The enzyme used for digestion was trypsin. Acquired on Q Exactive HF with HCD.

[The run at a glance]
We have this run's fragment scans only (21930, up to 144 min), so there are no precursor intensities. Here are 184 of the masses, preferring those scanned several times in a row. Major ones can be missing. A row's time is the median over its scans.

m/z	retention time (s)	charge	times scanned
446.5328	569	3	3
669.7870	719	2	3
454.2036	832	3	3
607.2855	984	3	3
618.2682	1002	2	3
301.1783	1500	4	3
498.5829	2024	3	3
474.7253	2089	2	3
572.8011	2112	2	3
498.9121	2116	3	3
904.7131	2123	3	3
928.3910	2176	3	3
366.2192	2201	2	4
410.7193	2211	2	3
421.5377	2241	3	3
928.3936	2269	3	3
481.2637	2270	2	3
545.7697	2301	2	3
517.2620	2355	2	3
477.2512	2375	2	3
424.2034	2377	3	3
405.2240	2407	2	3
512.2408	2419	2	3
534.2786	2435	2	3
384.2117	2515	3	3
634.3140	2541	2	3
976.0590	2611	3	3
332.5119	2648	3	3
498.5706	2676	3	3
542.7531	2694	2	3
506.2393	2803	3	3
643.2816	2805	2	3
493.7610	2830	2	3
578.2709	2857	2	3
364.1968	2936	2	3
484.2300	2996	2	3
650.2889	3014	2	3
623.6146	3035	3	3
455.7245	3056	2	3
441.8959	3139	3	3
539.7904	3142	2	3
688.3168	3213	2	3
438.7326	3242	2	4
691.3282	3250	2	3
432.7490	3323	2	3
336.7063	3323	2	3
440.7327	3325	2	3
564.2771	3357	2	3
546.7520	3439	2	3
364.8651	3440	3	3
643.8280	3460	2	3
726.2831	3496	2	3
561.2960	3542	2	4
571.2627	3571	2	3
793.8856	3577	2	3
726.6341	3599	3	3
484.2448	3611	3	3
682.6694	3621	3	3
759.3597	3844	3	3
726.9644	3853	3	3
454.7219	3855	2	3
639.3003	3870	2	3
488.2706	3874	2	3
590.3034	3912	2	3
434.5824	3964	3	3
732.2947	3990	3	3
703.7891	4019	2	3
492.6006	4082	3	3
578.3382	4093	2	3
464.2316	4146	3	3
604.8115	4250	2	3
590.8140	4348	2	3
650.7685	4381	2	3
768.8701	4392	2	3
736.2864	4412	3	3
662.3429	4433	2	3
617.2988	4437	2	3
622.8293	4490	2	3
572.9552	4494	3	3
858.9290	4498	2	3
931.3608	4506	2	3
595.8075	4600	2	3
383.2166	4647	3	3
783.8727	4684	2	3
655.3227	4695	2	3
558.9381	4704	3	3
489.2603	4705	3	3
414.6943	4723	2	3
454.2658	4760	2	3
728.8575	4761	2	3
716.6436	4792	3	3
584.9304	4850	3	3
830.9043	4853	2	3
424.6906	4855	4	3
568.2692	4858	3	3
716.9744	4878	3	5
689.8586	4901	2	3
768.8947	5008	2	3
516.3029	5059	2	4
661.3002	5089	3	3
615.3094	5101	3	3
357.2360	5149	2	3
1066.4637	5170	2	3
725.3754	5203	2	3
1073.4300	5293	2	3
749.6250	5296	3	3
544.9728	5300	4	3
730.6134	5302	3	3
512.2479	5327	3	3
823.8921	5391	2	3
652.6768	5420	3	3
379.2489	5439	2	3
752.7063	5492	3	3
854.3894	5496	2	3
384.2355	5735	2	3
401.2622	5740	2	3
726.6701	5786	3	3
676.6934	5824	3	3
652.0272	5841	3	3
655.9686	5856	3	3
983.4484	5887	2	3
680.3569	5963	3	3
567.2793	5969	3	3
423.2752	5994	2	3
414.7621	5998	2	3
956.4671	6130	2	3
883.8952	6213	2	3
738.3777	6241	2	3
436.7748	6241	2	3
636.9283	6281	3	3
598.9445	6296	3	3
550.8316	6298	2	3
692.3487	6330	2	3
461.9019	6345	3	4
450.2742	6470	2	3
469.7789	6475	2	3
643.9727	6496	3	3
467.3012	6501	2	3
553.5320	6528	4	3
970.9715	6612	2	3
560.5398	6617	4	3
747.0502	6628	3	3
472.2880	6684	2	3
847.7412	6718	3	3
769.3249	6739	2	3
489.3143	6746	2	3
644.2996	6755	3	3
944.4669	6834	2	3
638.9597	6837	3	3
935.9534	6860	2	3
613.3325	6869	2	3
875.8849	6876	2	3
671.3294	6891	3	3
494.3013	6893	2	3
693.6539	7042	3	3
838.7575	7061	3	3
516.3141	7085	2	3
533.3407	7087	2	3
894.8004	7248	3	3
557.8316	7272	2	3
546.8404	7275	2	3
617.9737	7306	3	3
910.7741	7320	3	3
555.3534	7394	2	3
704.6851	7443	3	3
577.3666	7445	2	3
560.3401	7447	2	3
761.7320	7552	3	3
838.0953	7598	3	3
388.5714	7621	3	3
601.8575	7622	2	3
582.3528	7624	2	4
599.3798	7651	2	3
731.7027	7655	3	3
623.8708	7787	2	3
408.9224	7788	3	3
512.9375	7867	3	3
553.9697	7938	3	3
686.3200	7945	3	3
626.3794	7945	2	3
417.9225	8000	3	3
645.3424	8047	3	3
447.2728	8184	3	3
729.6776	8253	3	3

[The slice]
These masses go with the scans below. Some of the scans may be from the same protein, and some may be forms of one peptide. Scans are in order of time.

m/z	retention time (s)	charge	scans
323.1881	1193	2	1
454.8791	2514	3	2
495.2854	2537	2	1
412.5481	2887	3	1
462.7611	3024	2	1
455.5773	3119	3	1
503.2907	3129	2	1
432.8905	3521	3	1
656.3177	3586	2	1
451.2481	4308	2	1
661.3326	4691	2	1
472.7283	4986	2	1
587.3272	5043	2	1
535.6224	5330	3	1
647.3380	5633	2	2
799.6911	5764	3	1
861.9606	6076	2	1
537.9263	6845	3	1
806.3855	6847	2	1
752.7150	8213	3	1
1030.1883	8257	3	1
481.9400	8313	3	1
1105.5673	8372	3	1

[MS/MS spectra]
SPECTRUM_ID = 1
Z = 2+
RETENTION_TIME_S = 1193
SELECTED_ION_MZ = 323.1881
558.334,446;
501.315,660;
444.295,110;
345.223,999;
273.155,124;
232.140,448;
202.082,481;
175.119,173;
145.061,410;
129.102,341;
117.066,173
Match: SGGVLGR, near certain, 99%
Fragment matches:
y1: 175.119
y2: 232.140
y3: 345.223
y4: 444.295
y5: 501.315
y6: 558.334
b2: 145.061
b3: 202.082
a2: 117.066

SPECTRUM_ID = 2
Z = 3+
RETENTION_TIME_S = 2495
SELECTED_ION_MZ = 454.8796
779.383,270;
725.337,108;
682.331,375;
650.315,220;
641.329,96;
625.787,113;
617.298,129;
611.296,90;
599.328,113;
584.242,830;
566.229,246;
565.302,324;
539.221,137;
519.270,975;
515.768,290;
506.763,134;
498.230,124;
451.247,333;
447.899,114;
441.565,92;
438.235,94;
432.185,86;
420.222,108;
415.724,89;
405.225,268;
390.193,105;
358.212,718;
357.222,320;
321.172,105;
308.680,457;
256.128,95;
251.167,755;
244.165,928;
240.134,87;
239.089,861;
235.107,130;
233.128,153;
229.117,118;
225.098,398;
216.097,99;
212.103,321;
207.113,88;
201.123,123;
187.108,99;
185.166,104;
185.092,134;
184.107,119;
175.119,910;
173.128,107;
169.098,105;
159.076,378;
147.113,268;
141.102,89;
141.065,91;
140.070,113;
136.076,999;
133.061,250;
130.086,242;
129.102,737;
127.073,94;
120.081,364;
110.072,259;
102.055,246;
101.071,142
Match: SHGSTNPYNMVR, near certain, 99%
Fragment matches:
y1: 175.119
y3: 405.225
y4: 519.270
y5: 682.331
y6: 779.383
y6²⁺: 390.193
b2: 225.098
b6: 584.242
b6-H2O: 566.229
imm(H): 110.072
imm(Y): 136.076

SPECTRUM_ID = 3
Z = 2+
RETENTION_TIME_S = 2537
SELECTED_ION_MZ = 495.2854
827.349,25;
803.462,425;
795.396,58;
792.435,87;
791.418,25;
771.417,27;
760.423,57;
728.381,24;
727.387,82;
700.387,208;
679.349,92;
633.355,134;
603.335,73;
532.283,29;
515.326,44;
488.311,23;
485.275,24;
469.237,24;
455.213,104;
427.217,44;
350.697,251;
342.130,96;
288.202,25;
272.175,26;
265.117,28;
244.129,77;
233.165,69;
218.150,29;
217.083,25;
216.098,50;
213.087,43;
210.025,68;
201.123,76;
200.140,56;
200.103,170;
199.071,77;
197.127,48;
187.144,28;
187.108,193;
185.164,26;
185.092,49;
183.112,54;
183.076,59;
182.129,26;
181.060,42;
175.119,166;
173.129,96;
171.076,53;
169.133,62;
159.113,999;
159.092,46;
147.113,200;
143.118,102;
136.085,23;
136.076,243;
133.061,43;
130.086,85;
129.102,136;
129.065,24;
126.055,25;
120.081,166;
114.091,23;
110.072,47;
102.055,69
Match: SVGINTTVAK, near certain, 98%
Fragment matches:
y1: 147.113
y2: 218.150
y6: 633.355
y8: 803.462
b2: 187.108
b3: 244.129
y1-H2O: 129.102
y1-NH3: 130.086
y2-H2O: 200.140
y2-NH3: 201.123
a2: 159.113

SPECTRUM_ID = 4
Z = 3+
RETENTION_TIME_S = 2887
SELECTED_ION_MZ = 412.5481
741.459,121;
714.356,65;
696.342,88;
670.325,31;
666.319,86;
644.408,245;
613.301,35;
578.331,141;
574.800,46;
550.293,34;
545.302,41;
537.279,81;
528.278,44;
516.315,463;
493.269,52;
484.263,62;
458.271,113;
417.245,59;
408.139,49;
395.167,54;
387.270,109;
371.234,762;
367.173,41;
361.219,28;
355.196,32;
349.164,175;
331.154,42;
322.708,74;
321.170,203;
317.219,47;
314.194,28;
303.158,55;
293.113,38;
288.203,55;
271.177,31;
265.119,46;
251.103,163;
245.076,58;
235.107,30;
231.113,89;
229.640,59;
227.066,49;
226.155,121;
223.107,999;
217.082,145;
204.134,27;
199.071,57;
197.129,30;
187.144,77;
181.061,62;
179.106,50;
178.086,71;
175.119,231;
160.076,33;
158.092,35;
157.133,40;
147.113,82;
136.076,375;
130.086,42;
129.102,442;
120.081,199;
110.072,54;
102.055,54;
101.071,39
Match: SYEDPKEVIR, near certain, 99%
Fragment matches:
y1: 175.119
y2: 288.203
y3: 387.270
y4: 516.315
y5: 644.408
y5²⁺: 322.708
y6: 741.459
y6²⁺: 371.234
y8²⁺: 493.269
y9²⁺: 574.800
b2: 251.103
y1-NH3: 158.092
y2-NH3: 271.177
y5-NH3²⁺: 314.194
y8-H2O²⁺: 484.263
a2: 223.107
int(ED-CO): 217.082
int(PK): 226.155
int(ED-H2O): 227.066
int(ED): 245.076
int(YE-CO): 265.119
int(YE): 293.113
int(PKE): 355.196
int(YED): 408.139
imm(E): 102.055
imm(Y): 136.076

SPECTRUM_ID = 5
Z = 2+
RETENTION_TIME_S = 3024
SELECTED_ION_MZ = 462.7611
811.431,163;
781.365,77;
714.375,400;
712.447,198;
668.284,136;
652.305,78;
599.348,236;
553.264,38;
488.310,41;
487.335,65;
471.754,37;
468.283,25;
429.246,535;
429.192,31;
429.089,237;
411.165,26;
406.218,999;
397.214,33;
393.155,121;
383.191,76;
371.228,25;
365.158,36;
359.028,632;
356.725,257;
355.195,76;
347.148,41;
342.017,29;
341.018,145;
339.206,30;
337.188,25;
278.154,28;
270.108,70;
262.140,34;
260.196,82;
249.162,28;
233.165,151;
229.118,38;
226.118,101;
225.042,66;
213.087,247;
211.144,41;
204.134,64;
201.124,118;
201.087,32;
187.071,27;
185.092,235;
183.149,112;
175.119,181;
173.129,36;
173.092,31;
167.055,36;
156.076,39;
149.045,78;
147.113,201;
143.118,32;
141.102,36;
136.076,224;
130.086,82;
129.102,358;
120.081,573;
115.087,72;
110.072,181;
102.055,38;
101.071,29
Match: LPDGLPQGK, near certain, 99%
Fragment matches:
y1: 147.113
y2: 204.134
y4: 429.246
y6: 599.348
y7: 714.375
y8: 811.431
y8²⁺: 406.218
b2: 211.144
b4: 383.191
y1-H2O: 129.102
y1-NH3: 130.086
y8-H2O²⁺: 397.214
a2: 183.149
a4: 355.195
int(PDG): 270.108
imm(Q): 101.071

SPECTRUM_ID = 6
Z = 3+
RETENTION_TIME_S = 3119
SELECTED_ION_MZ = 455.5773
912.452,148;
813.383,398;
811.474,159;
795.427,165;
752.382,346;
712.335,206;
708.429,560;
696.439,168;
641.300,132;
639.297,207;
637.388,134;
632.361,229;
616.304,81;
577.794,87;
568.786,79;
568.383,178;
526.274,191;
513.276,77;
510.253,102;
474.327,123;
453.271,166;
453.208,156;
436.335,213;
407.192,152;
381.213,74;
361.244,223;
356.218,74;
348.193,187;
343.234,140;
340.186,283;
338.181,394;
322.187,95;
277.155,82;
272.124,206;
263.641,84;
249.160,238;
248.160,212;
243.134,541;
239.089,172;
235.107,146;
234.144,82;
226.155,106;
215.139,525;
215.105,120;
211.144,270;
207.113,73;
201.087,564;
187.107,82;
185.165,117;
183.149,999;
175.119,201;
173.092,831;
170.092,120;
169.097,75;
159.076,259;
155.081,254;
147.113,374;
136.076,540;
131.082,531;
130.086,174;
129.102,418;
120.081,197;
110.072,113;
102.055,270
Match: PIELVTADHQNK, near certain, 99%
Fragment matches:
y1: 147.113
y2²⁺: 131.082
y4: 526.274
y4²⁺: 263.641
y5: 641.300
y6: 712.335
y7: 813.383
y7²⁺: 407.192
y8: 912.452
y9²⁺: 513.276
y10²⁺: 577.794
b2: 211.144
b3: 340.186
b4: 453.271
y1-H2O: 129.102
y1-NH3: 130.086
y10-H2O²⁺: 568.786
a2: 183.149
int(IEL): 356.218
imm(E): 102.055
imm(H): 110.072

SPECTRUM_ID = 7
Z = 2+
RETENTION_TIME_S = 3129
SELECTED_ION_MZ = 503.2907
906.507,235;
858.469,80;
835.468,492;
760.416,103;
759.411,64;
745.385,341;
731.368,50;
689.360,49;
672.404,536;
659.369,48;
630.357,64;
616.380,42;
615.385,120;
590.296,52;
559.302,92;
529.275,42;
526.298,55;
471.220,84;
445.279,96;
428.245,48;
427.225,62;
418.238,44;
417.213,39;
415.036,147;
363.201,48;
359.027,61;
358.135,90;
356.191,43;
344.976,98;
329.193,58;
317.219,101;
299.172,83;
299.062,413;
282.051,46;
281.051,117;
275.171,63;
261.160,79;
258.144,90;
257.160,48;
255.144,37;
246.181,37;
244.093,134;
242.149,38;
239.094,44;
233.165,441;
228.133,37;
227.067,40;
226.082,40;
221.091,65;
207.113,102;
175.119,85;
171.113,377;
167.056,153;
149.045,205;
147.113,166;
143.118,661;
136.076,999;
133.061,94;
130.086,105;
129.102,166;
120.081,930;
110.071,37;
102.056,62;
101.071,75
Match: VAYGGIQAVK, near certain, 99%
Fragment matches:
y1: 147.113
y2: 246.181
y3: 317.219
y4: 445.279
y6: 615.385
y7: 672.404
y8: 835.468
y8²⁺: 418.238
y9: 906.507
b2: 171.113
b7: 689.360
y1-H2O: 129.102
y1-NH3: 130.086
y4-NH3: 428.245
a2: 143.118
int(YG): 221.091
int(GGI): 228.133
int(IQ): 242.149
int(GIQ): 299.172
int(GGIQ): 356.191
imm(Q): 101.071
imm(Y): 136.076

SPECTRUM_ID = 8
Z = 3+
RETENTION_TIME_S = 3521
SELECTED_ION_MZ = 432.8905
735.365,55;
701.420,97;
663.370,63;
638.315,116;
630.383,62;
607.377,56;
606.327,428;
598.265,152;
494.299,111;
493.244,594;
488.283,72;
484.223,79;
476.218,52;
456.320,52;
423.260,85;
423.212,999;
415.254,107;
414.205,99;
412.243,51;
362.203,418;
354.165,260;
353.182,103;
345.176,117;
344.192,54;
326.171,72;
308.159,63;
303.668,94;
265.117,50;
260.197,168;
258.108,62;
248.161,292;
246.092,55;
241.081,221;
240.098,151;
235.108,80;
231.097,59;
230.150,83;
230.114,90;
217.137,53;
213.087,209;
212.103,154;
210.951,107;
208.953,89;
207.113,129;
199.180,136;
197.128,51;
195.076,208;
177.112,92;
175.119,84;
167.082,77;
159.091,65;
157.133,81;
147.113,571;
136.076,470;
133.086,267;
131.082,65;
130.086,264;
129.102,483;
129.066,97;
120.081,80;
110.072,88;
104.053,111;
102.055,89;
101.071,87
Match: ASEWHTEPVIK, very likely, 90%
Fragment matches:
y1: 147.113
y2: 260.197
y4: 456.320
y7²⁺: 412.243
y1-H2O: 129.102
y1-NH3: 130.086
a2: 131.082
imm(E): 102.055
imm(H): 110.072
imm(W): 159.091

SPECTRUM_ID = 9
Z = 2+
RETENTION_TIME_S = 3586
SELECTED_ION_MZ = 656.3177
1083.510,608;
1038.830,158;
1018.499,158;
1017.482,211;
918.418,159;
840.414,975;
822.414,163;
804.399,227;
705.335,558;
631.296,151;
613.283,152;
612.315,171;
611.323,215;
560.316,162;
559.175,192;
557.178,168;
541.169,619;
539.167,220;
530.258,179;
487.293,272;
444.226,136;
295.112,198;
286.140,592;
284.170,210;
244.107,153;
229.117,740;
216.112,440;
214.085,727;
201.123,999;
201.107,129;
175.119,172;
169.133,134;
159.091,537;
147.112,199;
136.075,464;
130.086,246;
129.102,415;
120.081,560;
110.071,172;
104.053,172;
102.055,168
Match: VEGWGGIEEAHK, near certain, 98%
Fragment matches:
y1: 147.112
y2: 284.170
y5: 613.283
y8: 840.414
y10: 1083.510
b2: 229.117
b3: 286.140
y1-H2O: 129.102
y1-NH3: 130.086
y8-H2O: 822.414
a2: 201.123
int(GW-CO): 216.112
int(GW): 244.107
imm(E): 102.055
imm(H): 110.071
imm(W): 159.091

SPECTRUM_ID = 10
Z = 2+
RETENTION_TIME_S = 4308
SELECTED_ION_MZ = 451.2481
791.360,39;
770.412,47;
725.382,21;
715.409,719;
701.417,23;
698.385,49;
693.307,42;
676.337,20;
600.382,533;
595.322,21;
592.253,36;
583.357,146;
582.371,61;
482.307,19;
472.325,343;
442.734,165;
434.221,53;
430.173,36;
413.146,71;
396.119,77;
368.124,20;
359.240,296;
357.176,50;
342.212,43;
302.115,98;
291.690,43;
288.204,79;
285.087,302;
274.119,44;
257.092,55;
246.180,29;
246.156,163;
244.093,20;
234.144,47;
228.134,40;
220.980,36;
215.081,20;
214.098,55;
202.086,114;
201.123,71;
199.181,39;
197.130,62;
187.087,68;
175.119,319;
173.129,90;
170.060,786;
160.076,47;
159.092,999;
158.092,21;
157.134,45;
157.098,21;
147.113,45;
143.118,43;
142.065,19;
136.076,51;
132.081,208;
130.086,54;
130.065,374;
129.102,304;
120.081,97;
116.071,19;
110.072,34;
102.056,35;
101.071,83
Match: WDQLLAR, near certain, 99%
Fragment matches:
y1: 175.119
y2: 246.156
y3: 359.240
y4: 472.325
y5: 600.382
y6: 715.409
b2: 302.115
b3: 430.173
y1-NH3: 158.092
y3-NH3: 342.212
y5-NH3: 583.357
y6-NH3: 698.385
b3-NH3: 413.146
a2: 274.119
parent-NH3²⁺: 442.734
int(DQ): 244.093
int(DQL): 357.176
imm(Q): 101.071
imm(W): 159.092

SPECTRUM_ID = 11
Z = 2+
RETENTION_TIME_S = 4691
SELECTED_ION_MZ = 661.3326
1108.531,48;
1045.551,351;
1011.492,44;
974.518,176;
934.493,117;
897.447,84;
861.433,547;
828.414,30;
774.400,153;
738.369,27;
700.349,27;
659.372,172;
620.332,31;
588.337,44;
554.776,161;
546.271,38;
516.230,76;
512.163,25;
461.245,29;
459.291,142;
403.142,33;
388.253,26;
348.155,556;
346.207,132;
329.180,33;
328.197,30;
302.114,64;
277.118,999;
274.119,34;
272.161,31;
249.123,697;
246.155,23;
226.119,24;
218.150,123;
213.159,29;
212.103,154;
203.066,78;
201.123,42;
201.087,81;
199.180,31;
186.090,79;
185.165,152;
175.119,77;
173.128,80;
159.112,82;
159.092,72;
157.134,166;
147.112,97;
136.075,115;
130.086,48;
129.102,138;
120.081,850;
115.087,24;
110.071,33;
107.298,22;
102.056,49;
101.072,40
Match: FEALSDAELQAK, near certain, 99%
Fragment matches:
y1: 147.112
y2: 218.150
y3: 346.207
y4: 459.291
y5: 588.337
y6: 659.372
y7: 774.400
y8: 861.433
y9: 974.518
y10: 1045.551
b2: 277.118
b3: 348.155
b4: 461.245
y1-H2O: 129.102
y1-NH3: 130.086
y2-NH3: 201.123
y3-H2O: 328.197
y3-NH3: 329.180
a2: 249.123
int(EA): 201.087
int(SD): 203.066
int(ALS): 272.161
imm(Q): 101.072
imm(E): 102.056
imm(F): 120.081

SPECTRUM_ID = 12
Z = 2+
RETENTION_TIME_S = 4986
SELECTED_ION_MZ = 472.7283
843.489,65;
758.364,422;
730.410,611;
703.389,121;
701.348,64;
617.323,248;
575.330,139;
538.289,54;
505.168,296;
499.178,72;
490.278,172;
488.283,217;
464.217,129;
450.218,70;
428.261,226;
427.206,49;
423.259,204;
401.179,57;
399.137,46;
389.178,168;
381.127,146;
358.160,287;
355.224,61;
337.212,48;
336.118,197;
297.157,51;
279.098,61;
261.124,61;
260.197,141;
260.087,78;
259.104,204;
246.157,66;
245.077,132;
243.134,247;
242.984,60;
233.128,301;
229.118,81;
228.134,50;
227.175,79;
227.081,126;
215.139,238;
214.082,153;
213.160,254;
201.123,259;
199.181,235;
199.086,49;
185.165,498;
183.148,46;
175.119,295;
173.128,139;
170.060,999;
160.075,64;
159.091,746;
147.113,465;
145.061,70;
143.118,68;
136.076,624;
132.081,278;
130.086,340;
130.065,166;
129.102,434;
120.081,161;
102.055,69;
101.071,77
Match: WGYDYLK, near certain, 99%
Fragment matches:
y1: 147.113
y2: 260.197
y3: 423.259
y4: 538.289
y5: 701.348
y6: 758.364
y1-H2O: 129.102
y1-NH3: 130.086
parent-NH3²⁺: 464.217
int(GYD): 336.118
int(GYDY): 499.178
imm(Y): 136.076
imm(W): 159.091

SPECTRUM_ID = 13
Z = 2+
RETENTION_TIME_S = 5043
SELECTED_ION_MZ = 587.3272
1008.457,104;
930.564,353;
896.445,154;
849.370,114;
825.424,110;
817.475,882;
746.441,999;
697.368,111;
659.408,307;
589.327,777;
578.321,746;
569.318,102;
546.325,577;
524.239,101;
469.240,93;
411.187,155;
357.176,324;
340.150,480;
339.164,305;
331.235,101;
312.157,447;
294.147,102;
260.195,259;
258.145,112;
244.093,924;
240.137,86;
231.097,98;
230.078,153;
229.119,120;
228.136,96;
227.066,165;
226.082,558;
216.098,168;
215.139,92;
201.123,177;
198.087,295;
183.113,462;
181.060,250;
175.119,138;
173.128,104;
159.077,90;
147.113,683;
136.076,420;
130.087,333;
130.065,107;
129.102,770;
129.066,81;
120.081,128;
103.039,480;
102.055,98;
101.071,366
Match: QDIASISQALK, near certain, 99%
Fragment matches:
y1: 147.113
y2: 260.195
y3: 331.235
y5: 546.325
y6: 659.408
y7: 746.441
y8: 817.475
y9: 930.564
b2: 244.093
b3: 357.176
y1-H2O: 129.102
y1-NH3: 130.087
b2-H2O: 226.082
b2-NH3: 227.066
b3-H2O: 339.164
b3-NH3: 340.150
b4-NH3: 411.187
b9-H2O: 896.445
a1: 101.071
a2: 216.098
parent-H2O²⁺: 578.321
int(AS): 159.077
int(SI-CO): 173.128
int(SI-H2O): 183.113
int(SI): 201.123
int(DI): 229.119

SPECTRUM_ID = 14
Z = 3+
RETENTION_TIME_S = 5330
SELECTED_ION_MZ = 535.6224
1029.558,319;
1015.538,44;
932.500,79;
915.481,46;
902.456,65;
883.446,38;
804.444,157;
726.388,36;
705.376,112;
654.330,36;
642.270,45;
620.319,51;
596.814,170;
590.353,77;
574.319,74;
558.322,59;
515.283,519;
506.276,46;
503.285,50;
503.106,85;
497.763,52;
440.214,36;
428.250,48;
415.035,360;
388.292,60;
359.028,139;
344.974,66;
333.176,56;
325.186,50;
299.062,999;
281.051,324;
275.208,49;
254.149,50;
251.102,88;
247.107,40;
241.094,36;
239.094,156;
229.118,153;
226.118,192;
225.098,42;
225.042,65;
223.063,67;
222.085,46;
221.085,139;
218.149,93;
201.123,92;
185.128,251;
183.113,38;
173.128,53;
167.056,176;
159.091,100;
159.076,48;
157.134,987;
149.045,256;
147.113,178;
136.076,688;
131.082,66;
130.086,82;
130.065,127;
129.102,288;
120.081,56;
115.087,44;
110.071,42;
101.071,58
Match: AILDYPQVDSDLKK, near certain, 99%
Fragment matches:
y1: 147.113
y2: 275.208
y3: 388.292
y5: 590.353
y6: 705.376
y7: 804.444
y8: 932.500
y9: 1029.558
y9²⁺: 515.283
y10²⁺: 596.814
y11²⁺: 654.330
b2: 185.128
y1-H2O: 129.102
y1-NH3: 130.086
y8-NH3: 915.481
y9-H2O²⁺: 506.276
a2: 157.134
int(LD-CO): 201.123
int(PQ): 226.118
int(LD): 229.118
int(PQV): 325.186
int(PQVD): 440.214
int(PQVDSD): 642.270
imm(Q): 101.071
imm(Y): 136.076

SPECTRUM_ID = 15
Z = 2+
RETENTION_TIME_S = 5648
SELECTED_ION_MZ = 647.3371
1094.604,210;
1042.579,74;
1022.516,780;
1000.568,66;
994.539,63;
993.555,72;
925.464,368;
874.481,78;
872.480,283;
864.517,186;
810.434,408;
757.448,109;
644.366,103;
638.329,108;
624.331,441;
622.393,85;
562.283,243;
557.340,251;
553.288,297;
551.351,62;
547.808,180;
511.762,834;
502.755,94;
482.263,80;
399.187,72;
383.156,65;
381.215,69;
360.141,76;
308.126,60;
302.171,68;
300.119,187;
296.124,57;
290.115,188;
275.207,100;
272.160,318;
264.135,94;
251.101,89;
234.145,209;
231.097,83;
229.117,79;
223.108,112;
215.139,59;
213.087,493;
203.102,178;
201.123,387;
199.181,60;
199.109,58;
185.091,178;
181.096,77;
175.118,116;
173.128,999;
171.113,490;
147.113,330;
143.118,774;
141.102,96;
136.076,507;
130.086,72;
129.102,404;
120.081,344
Match: GLTPDSVAATFSK, near certain, 99%
Fragment matches:
y1: 147.113
y2: 234.145
y3: 381.215
y4: 482.263
y6: 624.331
y8: 810.434
y9: 925.464
y10: 1022.516
y10²⁺: 511.762
y11²⁺: 562.283
b2: 171.113
b3: 272.160
y1-H2O: 129.102
y1-NH3: 130.086
y10-H2O²⁺: 502.755
a2: 143.118
parent-H2O²⁺: 638.329
int(TP-H2O): 181.096
int(PD-CO): 185.091
int(TP): 199.109
int(PD): 213.087
int(LT): 215.139
int(PDS): 300.119
int(PDSV): 399.187
imm(F): 120.081

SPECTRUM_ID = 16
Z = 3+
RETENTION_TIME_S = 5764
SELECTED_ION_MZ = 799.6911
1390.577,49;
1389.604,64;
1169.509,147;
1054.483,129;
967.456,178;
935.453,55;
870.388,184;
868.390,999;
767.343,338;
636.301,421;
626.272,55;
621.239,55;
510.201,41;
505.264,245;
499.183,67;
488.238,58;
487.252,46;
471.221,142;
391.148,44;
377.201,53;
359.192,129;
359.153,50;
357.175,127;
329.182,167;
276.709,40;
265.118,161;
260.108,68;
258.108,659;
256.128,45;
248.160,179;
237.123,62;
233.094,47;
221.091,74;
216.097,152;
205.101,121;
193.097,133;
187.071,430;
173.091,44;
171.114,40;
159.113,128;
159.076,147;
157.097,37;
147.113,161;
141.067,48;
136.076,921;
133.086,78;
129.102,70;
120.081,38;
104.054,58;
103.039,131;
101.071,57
Match: GEAVNTATTYGYDSVTMMQETK, near certain, 99%
Fragment matches:
y1: 147.113
y2: 248.160
y3: 377.201
y4: 505.264
y5: 636.301
y6: 767.343
y7: 868.390
y8: 967.456
y9: 1054.483
y10: 1169.509
y12: 1389.604
b2: 187.071
b3: 258.108
b4: 357.175
b5: 471.221
y1-H2O: 129.102
y3-H2O: 359.192
y4-H2O: 487.252
y4-NH3: 488.238
b7-NH3: 626.272
a2: 159.076
a4: 329.182
int(AV): 171.114
int(TA): 173.091
int(YG-CO): 193.097
int(TM-CO): 205.101
int(NT): 216.097
int(YG): 221.091
int(TM): 233.094
int(TY-CO): 237.123
int(MQ): 260.108
int(TY): 265.118
int(QET): 359.153
int(MMQ): 391.148
int(YGYD): 499.183
imm(Q): 101.071
imm(M): 104.054
imm(Y): 136.076

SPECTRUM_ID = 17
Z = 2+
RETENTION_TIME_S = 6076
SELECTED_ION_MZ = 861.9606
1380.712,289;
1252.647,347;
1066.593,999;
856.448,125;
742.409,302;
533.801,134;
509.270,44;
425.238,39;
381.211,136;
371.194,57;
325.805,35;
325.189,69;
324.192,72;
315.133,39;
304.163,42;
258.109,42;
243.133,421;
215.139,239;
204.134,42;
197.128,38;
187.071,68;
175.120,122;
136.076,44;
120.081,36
Match: ELVGAGEPLNPEVIER via the M+1 peak, near certain, 99%
Fragment matches:
y1: 175.120
y2: 304.163
y6: 742.409
y7: 856.448
y9: 1066.593
y9²⁺: 533.801
y11: 1252.647
y13: 1380.712
b2: 243.133
b3-H2O: 324.192
b4-H2O: 381.211
b6-H2O: 509.270
a2: 215.139
int(GE): 187.071
int(AGE): 258.109
int(PLN): 325.189

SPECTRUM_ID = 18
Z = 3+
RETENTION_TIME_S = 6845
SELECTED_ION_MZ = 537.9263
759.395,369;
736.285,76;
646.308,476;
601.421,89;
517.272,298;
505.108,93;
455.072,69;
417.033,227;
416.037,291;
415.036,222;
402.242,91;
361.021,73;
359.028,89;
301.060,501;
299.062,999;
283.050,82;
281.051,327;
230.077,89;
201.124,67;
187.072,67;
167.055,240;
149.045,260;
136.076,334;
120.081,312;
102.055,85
Match: AGEGEFYVLEDNLR, very likely, 90%
Fragment matches:
y3: 402.242
y4: 517.272
y5: 646.308
y6: 759.395
b7-H2O: 736.285
imm(E): 102.055
imm(F): 120.081
imm(Y): 136.076

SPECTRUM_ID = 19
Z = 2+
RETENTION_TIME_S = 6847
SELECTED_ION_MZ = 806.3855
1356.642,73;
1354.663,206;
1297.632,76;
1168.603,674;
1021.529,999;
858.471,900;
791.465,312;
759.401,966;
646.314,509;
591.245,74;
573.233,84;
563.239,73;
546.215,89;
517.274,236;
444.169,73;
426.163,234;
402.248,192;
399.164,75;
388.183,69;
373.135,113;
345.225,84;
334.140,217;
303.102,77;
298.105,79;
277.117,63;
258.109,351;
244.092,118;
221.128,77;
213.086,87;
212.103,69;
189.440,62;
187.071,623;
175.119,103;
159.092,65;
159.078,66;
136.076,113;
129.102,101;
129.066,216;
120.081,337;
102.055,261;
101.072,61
The same neutral mass as scan 18, in a different charge state and at about the same time. The peaks in common include scan 18's y3, y4, y5 and y6.
Match: AGEGEFYVLEDNLR, near certain, 99%
Fragment matches:
y1: 175.119
y3: 402.248
y4: 517.274
y5: 646.314
y6: 759.401
y7: 858.471
y8: 1021.529
y9: 1168.603
y10: 1297.632
y11: 1354.663
b2: 129.066
b3: 258.109
b5: 444.169
b6: 591.245
b5-H2O: 426.163
b6-H2O: 573.233
a2: 101.072
int(GE-CO): 159.078
int(GE): 187.071
int(GEG): 244.092
int(EF): 277.117
int(GEF): 334.140
int(GEGE): 373.135
imm(E): 102.055
imm(F): 120.081
imm(Y): 136.076

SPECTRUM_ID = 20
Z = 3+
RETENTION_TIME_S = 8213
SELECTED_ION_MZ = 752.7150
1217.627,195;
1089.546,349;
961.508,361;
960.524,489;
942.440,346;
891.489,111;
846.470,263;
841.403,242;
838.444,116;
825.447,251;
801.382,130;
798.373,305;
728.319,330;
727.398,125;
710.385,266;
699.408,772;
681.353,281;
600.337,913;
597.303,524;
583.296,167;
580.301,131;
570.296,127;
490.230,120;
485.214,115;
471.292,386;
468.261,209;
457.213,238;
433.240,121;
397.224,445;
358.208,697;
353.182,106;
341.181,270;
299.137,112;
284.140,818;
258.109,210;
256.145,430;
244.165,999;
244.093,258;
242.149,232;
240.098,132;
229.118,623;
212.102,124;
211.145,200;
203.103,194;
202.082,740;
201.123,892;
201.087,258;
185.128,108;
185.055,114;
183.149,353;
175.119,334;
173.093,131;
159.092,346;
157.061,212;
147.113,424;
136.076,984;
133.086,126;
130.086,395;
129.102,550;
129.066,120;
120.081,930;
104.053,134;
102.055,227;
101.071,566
Match: SNPWLAELQQENFVEINPK, near certain, 99%
Fragment matches:
y1: 147.113
y2: 244.165
y3: 358.208
y4: 471.292
y5: 600.337
y6: 699.408
y7: 846.470
y8: 960.524
y9: 1089.546
y10: 1217.627
b2: 202.082
b3: 299.137
b4: 485.214
b7: 798.373
y1-H2O: 129.102
y1-NH3: 130.086
y3-NH3: 341.181
b2-NH3: 185.055
int(AE-CO): 173.093
int(LA): 185.128
int(AE): 201.087
int(VE-CO): 201.123
int(NP): 212.102
int(VE): 229.118
int(QE-H2O): 240.098
int(LQ): 242.149
int(EN): 244.093
int(PW-CO): 256.145
int(QE): 258.109
int(PW): 284.140
int(PWL): 397.224
int(PWLA): 468.261
int(ENFV): 490.230
int(PWLAE): 597.303
int(PWLAEL): 710.385
imm(Q): 101.071
imm(E): 102.055
imm(F): 120.081
imm(W): 159.092

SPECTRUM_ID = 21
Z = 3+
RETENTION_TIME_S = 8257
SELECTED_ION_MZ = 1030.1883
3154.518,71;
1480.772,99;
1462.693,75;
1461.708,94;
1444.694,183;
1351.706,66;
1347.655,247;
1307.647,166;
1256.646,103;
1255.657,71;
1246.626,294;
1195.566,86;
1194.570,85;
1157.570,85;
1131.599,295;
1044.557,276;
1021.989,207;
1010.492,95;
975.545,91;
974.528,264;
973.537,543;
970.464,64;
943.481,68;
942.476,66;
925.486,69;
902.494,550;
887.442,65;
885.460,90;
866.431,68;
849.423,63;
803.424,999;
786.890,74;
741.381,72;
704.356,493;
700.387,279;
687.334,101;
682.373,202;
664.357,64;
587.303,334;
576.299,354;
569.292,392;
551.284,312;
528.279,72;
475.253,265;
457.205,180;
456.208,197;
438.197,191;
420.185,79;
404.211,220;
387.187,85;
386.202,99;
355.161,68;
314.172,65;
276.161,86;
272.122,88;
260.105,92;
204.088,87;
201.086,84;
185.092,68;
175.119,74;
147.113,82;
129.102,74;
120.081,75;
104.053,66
Match: EAATTLIGQGVDVLMQNTDSAAVVQTAQEK, near certain, 99%
Fragment matches:
y1: 147.113
y3: 404.211
y4: 475.253
y5: 576.299
y6: 704.356
y7: 803.424
y8: 902.494
y9: 973.537
y10: 1044.557
y11: 1131.599
y12: 1246.626
y13: 1347.655
y14: 1461.708
b2: 201.086
b3: 272.122
b6: 587.303
b7: 700.387
b9: 885.460
b10: 942.476
b13: 1255.657
y1-H2O: 129.102
y3-H2O: 386.202
y3-NH3: 387.187
y6-NH3: 687.334
y14-NH3: 1444.694
y15-NH3²⁺: 786.890
y22-H2O²⁺: 1157.570
b4-H2O: 355.161
b5-H2O: 456.208
b6-H2O: 569.292
b7-H2O: 682.373
b14-NH3: 1351.706
int(MQ): 260.105
int(VDV): 314.172
imm(M): 104.053
b10+i: 943.481

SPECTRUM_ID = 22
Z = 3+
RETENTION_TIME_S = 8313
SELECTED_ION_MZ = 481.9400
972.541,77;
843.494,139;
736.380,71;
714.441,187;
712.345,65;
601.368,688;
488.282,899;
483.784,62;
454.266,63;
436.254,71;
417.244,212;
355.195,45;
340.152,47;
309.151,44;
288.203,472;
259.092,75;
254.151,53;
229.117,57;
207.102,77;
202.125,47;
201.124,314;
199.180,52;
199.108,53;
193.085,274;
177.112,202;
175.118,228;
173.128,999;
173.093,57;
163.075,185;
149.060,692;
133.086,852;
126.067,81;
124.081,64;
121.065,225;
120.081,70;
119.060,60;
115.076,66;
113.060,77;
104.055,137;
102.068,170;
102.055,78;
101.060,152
Match: SIATVEEIIAEIR, near certain, 99%
Fragment matches:
y1: 175.118
y2: 288.203
y3: 417.244
y4: 488.282
y5: 601.368
y6: 714.441
y7: 843.494
y8: 972.541
b2: 201.124
b3-H2O: 254.151
b4-H2O: 355.195
b5-H2O: 454.266
b7-H2O: 712.345
a2: 173.128
int(AT): 173.093
int(VE): 229.117
int(EE): 259.092
imm(E): 102.055
b2+i: 202.125

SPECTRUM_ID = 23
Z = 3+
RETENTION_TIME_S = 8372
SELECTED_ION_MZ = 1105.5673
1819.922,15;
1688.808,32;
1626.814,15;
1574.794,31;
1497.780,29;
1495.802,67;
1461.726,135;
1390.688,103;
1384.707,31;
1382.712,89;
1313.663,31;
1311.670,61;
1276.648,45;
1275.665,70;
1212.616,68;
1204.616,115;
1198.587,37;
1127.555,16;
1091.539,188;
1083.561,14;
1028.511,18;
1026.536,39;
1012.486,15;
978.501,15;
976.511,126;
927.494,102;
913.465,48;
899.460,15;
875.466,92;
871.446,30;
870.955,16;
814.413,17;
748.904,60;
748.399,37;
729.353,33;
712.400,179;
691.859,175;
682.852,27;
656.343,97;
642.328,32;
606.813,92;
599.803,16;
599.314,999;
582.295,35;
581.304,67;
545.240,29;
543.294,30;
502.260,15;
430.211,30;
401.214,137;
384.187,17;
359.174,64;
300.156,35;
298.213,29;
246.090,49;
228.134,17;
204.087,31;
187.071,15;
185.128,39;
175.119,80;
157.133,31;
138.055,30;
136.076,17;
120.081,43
Match: no reliable match

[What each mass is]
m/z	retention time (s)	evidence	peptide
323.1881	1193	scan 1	SGGVLGR
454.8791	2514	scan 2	SHGSTNPYNMVR
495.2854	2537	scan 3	SVGINTTVAK
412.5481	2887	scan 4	SYEDPKEVIR
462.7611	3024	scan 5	LPDGLPQGK
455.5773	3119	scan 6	PIELVTADHQNK
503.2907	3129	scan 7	VAYGGIQAVK
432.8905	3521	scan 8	ASEWHTEPVIK
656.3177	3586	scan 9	VEGWGGIEEAHK
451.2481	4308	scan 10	WDQLLAR
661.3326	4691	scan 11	FEALSDAELQAK
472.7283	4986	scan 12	WGYDYLK
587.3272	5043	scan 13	QDIASISQALK
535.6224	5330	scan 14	AILDYPQVDSDLKK
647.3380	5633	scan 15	GLTPDSVAATFSK
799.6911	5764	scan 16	GEAVNTATTYGYDSVTMMQETK
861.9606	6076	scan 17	ELVGAGEPLNPEVIER via the M+1 peak
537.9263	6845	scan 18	AGEGEFYVLEDNLR
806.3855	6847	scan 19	AGEGEFYVLEDNLR
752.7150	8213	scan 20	SNPWLAELQQENFVEINPK
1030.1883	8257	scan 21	EAATTLIGQGVDVLMQNTDSAAVVQTAQEK
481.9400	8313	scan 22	SIATVEEIIAEIR
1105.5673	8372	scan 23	no label